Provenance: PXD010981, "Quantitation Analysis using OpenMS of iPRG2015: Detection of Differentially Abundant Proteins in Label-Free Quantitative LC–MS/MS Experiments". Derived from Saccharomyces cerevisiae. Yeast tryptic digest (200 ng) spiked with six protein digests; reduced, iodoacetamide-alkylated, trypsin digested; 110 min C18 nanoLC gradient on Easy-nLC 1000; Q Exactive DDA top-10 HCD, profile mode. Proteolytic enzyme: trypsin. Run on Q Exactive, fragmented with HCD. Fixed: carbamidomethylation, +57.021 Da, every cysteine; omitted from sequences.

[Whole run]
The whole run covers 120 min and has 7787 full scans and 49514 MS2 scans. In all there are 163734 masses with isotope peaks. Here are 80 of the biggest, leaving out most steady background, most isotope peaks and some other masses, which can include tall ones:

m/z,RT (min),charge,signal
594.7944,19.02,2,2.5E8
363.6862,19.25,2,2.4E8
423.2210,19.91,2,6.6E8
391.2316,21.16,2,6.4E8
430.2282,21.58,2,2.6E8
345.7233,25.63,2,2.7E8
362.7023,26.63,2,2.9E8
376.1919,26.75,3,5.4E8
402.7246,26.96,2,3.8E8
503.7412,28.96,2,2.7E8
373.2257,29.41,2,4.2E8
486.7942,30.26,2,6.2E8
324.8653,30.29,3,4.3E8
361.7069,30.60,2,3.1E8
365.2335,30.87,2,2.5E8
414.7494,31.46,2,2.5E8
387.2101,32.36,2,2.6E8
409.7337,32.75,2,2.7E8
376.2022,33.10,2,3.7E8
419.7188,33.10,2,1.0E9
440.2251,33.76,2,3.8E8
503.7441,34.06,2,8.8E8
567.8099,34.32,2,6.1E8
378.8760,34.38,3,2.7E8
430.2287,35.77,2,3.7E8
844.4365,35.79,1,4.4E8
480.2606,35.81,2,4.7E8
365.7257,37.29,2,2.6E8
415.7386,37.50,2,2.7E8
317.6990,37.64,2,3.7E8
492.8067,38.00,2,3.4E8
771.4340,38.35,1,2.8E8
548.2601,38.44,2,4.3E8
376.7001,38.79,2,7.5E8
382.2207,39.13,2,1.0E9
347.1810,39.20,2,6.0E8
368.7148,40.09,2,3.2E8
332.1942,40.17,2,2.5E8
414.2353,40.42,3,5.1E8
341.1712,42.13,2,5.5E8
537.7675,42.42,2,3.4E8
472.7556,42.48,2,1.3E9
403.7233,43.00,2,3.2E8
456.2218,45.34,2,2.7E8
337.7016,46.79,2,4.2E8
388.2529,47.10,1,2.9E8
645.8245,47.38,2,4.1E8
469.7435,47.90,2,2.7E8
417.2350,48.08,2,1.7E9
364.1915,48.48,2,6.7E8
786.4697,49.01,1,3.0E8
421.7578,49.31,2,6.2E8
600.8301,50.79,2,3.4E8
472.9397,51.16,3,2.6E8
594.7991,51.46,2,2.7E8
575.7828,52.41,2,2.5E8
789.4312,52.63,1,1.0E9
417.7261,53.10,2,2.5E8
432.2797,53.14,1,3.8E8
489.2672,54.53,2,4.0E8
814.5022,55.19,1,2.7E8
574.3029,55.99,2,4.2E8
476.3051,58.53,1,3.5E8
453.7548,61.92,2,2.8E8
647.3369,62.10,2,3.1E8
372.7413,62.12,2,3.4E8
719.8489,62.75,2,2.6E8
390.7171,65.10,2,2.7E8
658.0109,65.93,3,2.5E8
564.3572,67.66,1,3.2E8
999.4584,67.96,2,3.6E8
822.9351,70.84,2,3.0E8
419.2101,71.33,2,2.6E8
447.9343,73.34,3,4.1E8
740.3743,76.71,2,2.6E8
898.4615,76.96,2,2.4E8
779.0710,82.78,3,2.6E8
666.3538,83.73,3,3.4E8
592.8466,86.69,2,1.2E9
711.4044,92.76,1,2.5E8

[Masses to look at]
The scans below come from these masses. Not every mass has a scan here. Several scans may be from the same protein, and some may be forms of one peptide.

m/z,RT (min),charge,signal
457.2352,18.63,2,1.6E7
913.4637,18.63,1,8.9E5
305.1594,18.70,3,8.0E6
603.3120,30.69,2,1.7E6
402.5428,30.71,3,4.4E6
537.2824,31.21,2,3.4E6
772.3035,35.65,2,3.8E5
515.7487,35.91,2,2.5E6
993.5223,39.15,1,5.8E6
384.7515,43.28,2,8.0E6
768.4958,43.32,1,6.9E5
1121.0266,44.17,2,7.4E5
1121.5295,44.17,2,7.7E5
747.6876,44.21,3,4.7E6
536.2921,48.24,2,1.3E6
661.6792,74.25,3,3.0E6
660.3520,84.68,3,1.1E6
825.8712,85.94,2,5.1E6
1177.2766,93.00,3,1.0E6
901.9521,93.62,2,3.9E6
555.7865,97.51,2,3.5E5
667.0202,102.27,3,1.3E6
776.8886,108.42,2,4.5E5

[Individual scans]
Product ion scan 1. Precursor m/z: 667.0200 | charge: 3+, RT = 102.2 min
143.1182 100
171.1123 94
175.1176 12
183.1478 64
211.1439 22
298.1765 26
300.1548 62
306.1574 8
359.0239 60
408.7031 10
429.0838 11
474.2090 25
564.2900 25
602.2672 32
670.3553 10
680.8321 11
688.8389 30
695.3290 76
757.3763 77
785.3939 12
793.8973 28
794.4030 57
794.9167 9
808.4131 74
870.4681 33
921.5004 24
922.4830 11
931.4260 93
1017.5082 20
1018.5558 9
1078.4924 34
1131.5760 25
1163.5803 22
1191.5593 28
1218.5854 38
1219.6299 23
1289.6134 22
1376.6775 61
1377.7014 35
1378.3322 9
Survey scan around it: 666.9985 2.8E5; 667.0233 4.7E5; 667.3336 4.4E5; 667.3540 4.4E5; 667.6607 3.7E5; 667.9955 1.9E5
ID: GLELPISASNFISNHIMR [99%]
Identified fragments: 175.1176 [y(1)], 306.1574 [y(2)], 670.3553 [y(5)], 757.3763 [y(6)], 870.4681 [y(7)], 1131.5760 [y(9)], 1218.5854 [y(10)], 1376.6775 [y(12)], 688.8389 [y(12)^2], 793.8973 [y(14)^2], 171.1123 [b(2)], 300.1548 [b(3)], 785.3939 [y(14)-NH3^2], 143.1182 [a(2)], 183.1478 [int(LP-CO)], 211.1439 [int(LP)], 298.1765 [int(PIS)]

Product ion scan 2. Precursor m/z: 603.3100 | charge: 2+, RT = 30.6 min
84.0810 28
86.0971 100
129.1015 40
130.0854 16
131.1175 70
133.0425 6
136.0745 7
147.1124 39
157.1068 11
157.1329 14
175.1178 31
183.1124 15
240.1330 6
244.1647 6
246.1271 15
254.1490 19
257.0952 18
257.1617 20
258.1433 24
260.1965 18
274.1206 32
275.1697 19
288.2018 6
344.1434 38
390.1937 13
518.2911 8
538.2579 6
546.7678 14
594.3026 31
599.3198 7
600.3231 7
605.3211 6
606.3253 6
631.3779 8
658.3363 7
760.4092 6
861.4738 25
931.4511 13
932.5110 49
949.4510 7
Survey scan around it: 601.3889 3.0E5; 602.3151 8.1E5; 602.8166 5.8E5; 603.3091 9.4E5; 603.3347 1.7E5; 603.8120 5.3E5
ID: LCATELKDQK [99%]
Identified fragments: 147.1124 [y(1)], 275.1697 [y(2)], 390.1937 [y(3)], 518.2911 [y(4)], 631.3779 [y(5)], 760.4092 [y(6)], 861.4738 [y(7)], 932.5110 [y(8)], 546.7678 [y(9)^2], 274.1206 [b(2)], 931.4511 [b(8)], 129.1015 [y(1)-H2O], 130.0854 [y(1)-NH3], 257.1617 [y(2)-H2O], 258.1433 [y(2)-NH3], 538.2579 [y(9)-NH3^2], 246.1271 [a(2)], 594.3026 [parent-H2O^2], 84.0810 [imm K-NH3], 86.0971 [imm L/I], 133.0425 [imm C(cam)]

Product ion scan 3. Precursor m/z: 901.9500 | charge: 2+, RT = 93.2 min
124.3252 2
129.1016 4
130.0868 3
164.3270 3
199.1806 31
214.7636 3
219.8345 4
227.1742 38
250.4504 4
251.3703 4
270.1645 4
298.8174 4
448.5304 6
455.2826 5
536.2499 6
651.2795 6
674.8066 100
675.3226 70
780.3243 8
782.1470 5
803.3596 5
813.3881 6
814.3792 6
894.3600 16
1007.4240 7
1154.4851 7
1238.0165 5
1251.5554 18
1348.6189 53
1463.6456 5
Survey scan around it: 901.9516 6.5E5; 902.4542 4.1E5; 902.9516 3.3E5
ID: LLIDPPFLNEDCQTK [99%]
Identified fragments: 536.2499 [y(4)], 651.2795 [y(5)], 780.3243 [y(6)], 894.3600 [y(7)], 1251.5554 [y(10)], 1348.6189 [y(11)], 674.8066 [y(11)^2], 1463.6456 [y(12)], 227.1742 [b(2)], 455.2826 [b(4)], 129.1016 [y(1)-H2O], 130.0868 [y(1)-NH3], 199.1806 [a(2)]

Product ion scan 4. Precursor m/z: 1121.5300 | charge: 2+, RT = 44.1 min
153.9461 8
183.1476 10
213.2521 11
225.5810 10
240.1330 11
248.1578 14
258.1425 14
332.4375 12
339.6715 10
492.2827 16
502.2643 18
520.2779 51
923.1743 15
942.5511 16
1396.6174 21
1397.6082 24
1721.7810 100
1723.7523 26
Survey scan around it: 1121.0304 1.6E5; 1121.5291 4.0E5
ID: KEYVPLDNAEQSTSSSQETK selected as M+1 [60%]
Identified fragments: 248.1578 [y(2)], 1396.6174 [y(13)], 1721.7810 [y(16)], 258.1425 [b(2)], 520.2779 [b(4)], 240.1330 [b(2)-H2O], 502.2643 [b(4)-H2O], 492.2827 [a(4)]

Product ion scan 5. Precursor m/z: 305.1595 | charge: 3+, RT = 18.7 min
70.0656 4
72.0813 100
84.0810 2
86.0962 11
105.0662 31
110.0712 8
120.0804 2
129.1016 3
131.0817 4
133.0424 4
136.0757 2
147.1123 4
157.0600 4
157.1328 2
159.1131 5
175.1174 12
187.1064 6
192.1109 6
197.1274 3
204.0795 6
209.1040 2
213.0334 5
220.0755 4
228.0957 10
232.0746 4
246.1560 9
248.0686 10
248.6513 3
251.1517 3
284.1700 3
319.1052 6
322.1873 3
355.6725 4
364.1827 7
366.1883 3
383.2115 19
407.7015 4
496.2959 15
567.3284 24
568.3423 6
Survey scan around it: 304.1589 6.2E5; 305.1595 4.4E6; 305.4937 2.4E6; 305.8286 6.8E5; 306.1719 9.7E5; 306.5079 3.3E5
ID: VSCAIHAR [99%]
Identified fragments: 175.1174 [y(1)], 246.1560 [y(2)], 383.2115 [y(3)], 192.1109 [y(3)^2], 496.2959 [y(4)], 248.6513 [y(4)^2], 567.3284 [y(5)], 284.1700 [y(5)^2], 364.1827 [y(6)^2], 407.7015 [y(7)^2], 187.1064 [b(2)], 366.1883 [y(3)-NH3], 355.6725 [y(6)-NH3^2], 159.1131 [a(2)], 204.0795 [int(CA-CO)], 209.1040 [int(HA)], 220.0755 [int(SC-CO)], 232.0746 [int(CA)], 248.0686 [int(SC)], 319.1052 [int(SCA)], 322.1873 [int(AIH)], 72.0813 [imm V], 86.0962 [imm L/I], 110.0712 [imm H], 133.0424 [imm C(cam)]

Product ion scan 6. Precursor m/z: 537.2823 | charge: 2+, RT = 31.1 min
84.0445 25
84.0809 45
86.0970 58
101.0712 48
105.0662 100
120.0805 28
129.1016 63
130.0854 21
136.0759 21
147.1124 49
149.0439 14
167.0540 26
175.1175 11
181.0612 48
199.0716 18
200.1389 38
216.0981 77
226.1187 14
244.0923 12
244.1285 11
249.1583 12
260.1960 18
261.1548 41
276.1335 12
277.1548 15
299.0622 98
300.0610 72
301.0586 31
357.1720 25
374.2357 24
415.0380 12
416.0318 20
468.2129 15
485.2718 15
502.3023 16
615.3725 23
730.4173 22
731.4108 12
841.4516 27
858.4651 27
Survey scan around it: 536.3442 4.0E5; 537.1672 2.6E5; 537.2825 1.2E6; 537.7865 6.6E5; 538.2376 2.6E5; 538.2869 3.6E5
ID: SQQDIQLNK [99%]
Identified fragments: 147.1124 [y(1)], 261.1548 [y(2)], 374.2357 [y(3)], 502.3023 [y(4)], 615.3725 [y(5)], 730.4173 [y(6)], 858.4651 [y(7)], 216.0981 [b(2)], 129.1016 [y(1)-H2O], 130.0854 [y(1)-NH3], 244.1285 [y(2)-NH3], 485.2718 [y(4)-NH3], 841.4516 [y(7)-NH3], 199.0716 [b(2)-NH3], 84.0445 [imm Q-NH3], 84.0809 [imm K-NH3], 86.0970 [imm L/I], 101.0712 [imm Q]

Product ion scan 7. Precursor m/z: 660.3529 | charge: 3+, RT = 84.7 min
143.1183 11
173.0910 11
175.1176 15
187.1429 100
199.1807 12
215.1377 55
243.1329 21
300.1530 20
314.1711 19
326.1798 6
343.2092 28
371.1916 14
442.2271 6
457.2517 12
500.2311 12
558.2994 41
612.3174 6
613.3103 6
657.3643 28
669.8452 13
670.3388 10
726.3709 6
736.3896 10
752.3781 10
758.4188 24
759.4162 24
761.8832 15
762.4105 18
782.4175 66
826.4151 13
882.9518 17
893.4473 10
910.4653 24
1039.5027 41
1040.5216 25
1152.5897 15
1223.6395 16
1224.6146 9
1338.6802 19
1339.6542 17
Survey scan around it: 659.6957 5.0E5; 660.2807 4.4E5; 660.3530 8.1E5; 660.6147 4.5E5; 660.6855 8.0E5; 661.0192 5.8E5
ID: not identified

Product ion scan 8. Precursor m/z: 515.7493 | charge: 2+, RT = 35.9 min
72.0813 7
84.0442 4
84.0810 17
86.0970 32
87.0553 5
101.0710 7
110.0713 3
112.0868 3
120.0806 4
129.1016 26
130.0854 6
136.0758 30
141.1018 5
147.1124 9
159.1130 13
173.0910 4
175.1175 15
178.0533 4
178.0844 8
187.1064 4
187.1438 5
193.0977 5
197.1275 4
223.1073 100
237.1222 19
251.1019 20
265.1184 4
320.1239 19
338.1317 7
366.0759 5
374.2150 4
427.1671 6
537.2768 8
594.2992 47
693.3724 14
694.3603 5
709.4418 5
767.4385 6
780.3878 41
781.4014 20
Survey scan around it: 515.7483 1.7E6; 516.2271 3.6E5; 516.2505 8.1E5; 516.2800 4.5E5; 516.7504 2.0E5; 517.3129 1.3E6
ID: SYSVGYQAR [99%]
Identified fragments: 175.1175 [y(1)], 374.2150 [y(3)], 537.2768 [y(4)], 594.2992 [y(5)], 693.3724 [y(6)], 780.3878 [y(7)], 251.1019 [b(2)], 338.1317 [b(3)], 320.1239 [b(3)-H2O], 223.1073 [a(2)], 159.1130 [int(SV-CO)], 187.1064 [int(SV)], 72.0813 [imm V], 84.0442 [imm Q-NH3], 101.0710 [imm Q], 112.0868 [imm R-NH3], 136.0758 [imm Y]

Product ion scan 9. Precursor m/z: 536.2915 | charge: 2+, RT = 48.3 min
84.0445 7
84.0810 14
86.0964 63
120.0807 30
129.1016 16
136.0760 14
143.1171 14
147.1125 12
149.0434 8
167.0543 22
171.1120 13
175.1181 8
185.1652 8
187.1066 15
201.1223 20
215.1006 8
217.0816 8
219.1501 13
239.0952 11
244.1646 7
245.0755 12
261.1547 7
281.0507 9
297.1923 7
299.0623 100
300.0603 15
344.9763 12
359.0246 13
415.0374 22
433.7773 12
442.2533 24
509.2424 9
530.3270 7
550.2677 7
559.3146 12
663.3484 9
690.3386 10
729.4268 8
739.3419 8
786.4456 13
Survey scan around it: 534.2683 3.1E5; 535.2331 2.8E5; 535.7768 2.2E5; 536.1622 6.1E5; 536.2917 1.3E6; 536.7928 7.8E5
ID: TSPGGLSISPR [99%]
Identified fragments: 175.1181 [y(1)], 559.3146 [y(5)], 729.4268 [y(7)], 786.4456 [y(8)], 442.2533 [y(9)^2], 86.0964 [imm L/I]

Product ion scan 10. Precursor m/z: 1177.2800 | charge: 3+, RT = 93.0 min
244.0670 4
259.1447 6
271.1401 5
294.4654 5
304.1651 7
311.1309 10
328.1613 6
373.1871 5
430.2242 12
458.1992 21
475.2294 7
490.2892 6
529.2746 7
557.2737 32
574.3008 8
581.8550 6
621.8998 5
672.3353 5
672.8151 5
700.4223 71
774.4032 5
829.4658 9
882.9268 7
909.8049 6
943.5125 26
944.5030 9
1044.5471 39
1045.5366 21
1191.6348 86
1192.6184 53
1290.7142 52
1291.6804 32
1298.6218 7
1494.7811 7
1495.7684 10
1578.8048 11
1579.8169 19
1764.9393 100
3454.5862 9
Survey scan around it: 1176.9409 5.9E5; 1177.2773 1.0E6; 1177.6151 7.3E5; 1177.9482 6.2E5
ID: unassigned

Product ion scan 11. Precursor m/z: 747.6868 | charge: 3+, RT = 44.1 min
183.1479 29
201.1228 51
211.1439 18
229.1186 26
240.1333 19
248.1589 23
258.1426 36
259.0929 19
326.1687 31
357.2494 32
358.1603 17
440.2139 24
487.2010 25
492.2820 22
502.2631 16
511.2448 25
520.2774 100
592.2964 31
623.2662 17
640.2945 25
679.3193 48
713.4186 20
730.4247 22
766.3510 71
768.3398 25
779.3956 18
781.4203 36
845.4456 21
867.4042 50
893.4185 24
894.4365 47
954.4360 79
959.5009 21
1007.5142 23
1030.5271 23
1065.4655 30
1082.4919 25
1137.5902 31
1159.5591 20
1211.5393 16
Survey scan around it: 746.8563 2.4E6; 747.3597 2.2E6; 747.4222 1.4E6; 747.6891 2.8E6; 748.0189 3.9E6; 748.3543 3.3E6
ID: KEYVPLDNAEQSTSSSQETK [99%]
Identified fragments: 248.1589 [y(2)], 592.2964 [y(5)], 679.3193 [y(6)], 766.3510 [y(7)], 867.4042 [y(8)], 954.4360 [y(9)], 1082.4919 [y(10)], 1211.5393 [y(11)], 258.1426 [b(2)], 520.2774 [b(4)], 730.4247 [b(6)], 845.4456 [b(7)], 959.5009 [b(8)], 1030.5271 [b(9)], 1159.5591 [b(10)], 1065.4655 [y(10)-NH3], 240.1333 [b(2)-H2O], 502.2631 [b(4)-H2O], 492.2820 [a(4)], 183.1479 [int(PL-CO)], 201.1228 [int(LD-CO)], 211.1439 [int(PL)], 229.1186 [int(LD)], 326.1687 [int(PLD)], 440.2139 [int(PLDN)], 640.2945 [int(PLDNAE)]

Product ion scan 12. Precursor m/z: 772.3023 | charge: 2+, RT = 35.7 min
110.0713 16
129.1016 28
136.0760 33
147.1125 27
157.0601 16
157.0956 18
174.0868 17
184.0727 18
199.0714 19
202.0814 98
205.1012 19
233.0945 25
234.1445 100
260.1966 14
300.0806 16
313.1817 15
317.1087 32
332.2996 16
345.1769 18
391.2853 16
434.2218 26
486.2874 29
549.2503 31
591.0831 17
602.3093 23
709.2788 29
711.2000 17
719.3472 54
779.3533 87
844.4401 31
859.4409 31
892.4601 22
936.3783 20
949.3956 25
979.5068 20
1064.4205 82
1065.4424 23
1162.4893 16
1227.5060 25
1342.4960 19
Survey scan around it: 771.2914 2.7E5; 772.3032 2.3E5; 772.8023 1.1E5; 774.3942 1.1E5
ID: NSDYDDDGIDAESK [99%]
Identified fragments: 147.1125 [y(1)], 234.1445 [y(2)], 434.2218 [y(4)], 549.2503 [y(5)], 719.3472 [y(7)], 949.3956 [y(9)], 1064.4205 [y(10)], 1227.5060 [y(11)], 202.0814 [b(2)], 317.1087 [b(3)], 129.1016 [y(1)-H2O], 345.1769 [y(3)-H2O], 184.0727 [b(2)-H2O], 300.0806 [b(3)-NH3], 174.0868 [a(2)], 136.0760 [imm Y]

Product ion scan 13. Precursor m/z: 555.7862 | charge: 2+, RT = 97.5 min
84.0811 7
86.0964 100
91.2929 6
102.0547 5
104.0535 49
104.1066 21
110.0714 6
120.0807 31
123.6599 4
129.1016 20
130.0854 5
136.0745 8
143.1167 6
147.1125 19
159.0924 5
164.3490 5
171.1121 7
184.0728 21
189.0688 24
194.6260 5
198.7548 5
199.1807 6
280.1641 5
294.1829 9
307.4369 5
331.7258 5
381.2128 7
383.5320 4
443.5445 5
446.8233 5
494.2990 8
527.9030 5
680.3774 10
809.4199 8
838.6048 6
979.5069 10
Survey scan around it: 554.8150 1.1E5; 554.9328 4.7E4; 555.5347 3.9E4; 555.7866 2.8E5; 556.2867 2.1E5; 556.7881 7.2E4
ID: MGLEWLSFK [99%]
Identified fragments: 147.1125 [y(1)], 294.1829 [y(2)], 381.2128 [y(3)], 494.2990 [y(4)], 680.3774 [y(5)], 809.4199 [y(6)], 189.0688 [b(2)], 129.1016 [y(1)-H2O], 130.0854 [y(1)-NH3], 143.1167 [int(GL-CO)], 171.1121 [int(GL)], 84.0811 [imm K-NH3], 86.0964 [imm L/I], 102.0547 [imm E], 104.0535 [imm M], 120.0807 [imm F], 159.0924 [imm W]

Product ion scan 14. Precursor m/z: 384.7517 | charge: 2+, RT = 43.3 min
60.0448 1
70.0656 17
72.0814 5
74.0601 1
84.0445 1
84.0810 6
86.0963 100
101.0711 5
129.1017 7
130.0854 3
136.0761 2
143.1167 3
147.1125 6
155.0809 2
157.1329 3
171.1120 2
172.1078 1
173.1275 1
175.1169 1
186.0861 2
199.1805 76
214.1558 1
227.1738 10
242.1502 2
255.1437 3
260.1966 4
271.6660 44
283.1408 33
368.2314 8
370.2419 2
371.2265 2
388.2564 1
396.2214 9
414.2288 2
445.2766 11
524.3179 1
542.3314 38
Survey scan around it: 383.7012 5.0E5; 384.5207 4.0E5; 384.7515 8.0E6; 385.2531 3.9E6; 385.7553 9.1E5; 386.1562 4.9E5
ID: LIPGQIK [99%]
Identified fragments: 147.1125 [y(1)], 260.1966 [y(2)], 388.2564 [y(3)], 445.2766 [y(4)], 542.3314 [y(5)], 271.6660 [y(5)^2], 227.1738 [b(2)], 129.1017 [y(1)-H2O], 130.0854 [y(1)-NH3], 370.2419 [y(3)-H2O], 371.2265 [y(3)-NH3], 199.1805 [a(2)], 155.0809 [int(PG)], 186.0861 [int(GQ)], 214.1558 [int(QI-CO)], 242.1502 [int(QI)], 283.1408 [int(PGQ)], 396.2214 [int(IPGQ)], 70.0656 [imm P], 84.0445 [imm Q-NH3], 84.0810 [imm K-NH3], 86.0963 [imm L/I], 101.0711 [imm Q]

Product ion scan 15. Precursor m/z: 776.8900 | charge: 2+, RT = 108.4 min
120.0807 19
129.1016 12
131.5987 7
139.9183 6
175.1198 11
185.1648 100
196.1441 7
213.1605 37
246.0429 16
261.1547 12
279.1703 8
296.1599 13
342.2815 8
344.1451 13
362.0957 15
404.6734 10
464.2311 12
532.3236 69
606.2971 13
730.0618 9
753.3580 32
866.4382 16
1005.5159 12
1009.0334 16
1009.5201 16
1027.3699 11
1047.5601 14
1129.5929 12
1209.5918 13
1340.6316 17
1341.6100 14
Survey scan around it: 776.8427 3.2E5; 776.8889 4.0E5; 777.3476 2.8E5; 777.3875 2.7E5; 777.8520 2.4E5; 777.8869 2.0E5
ID: VIMDDLLFDMVNK [99%]
Identified fragments: 261.1547 [y(2)], 606.2971 [y(5)], 753.3580 [y(6)], 866.4382 [y(7)], 1209.5918 [y(10)], 1340.6316 [y(11)], 213.1605 [b(2)], 129.1016 [y(1)-H2O], 185.1648 [a(2)], 344.1451 [int(DDL)], 120.0807 [imm F]

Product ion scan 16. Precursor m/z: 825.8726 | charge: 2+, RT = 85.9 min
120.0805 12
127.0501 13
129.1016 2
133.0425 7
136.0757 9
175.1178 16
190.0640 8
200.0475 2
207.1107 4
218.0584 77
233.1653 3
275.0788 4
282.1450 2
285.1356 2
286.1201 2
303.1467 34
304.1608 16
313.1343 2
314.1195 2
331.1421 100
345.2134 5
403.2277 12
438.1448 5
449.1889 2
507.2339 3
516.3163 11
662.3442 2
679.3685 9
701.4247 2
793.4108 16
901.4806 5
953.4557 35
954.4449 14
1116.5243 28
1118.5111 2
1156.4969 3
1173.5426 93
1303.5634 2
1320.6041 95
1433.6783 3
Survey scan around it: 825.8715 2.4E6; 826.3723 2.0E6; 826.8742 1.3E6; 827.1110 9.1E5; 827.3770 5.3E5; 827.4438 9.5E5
ID: CGIFGYCNYLVER [99%]
Identified fragments: 175.1178 [y(1)], 304.1608 [y(2)], 403.2277 [y(3)], 516.3163 [y(4)], 679.3685 [y(5)], 793.4108 [y(6)], 953.4557 [y(7)], 1116.5243 [y(8)], 1173.5426 [y(9)], 1320.6041 [y(10)], 1433.6783 [y(11)], 218.0584 [b(2)], 331.1421 [b(3)], 662.3442 [y(5)-NH3], 1156.4969 [y(9)-NH3], 1303.5634 [y(10)-NH3], 200.0475 [b(2)-H2O], 313.1343 [b(3)-H2O], 133.0425 [a(1)], 190.0640 [a(2)], 303.1467 [a(3)], 275.0788 [int(CN)], 438.1448 [int(YCN)], 120.0805 [imm F], 136.0757 [imm Y]

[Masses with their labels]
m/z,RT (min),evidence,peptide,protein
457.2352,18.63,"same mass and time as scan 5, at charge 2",VSCAIHAR,RPS26A (or a close relative)
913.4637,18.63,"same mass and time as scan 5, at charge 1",VSCAIHAR,RPS26A (or a close relative)
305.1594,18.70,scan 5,VSCAIHAR,RPS26A (or a close relative)
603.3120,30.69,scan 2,LCATELKDQK,GFA1
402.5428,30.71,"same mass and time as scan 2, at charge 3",LCATELKDQK,GFA1
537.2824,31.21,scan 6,SQQDIQLNK,DNM1
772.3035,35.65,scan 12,NSDYDDDGIDAESK,DNM1
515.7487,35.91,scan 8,SYSVGYQAR,CKI1
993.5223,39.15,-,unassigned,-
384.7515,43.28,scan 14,LIPGQIK,GFA1
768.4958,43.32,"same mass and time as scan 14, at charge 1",LIPGQIK,GFA1
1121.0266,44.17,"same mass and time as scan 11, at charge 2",KEYVPLDNAEQSTSSSQETK,CBF5
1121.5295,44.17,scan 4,KEYVPLDNAEQSTSSSQETK selected as M+1 (uncertain),"CBF5, if the peptide is right"
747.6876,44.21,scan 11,KEYVPLDNAEQSTSSSQETK,CBF5
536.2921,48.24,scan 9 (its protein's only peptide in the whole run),TSPGGLSISPR,ACE2 (rests on one peptide)
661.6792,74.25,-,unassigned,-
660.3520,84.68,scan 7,unassigned,-
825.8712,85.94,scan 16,CGIFGYCNYLVER,GFA1
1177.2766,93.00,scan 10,unassigned,-
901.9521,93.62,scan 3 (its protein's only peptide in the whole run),LLIDPPFLNEDCQTK,EFM5 (rests on one peptide)
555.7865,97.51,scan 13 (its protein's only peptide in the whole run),MGLEWLSFK,VPS62 (rests on one peptide)
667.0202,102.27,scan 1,GLELPISASNFISNHIMR,TMA64
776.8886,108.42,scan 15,VIMDDLLFDMVNK,TMA64

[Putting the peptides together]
- Scans 1 and 15: 2 peptides of Translation machinery-associated protein 64 (TMA64, Q04600). These scans cover residues 256-273 and 412-424 of its 565 residues.
- Scans 2, 14 and 16: 3 peptides of Glutamine--fructose-6-phosphate aminotransferase [isomerizing] (GFA1, P14742). These scans cover residues 2-14, 543-549 and 561-570 of its 717 residues.
- Scans 6 and 12: 2 peptides of Dynamin-related protein DNM1 (DNM1, P54861). These scans cover residues 277-285 and 587-600 of its 757 residues.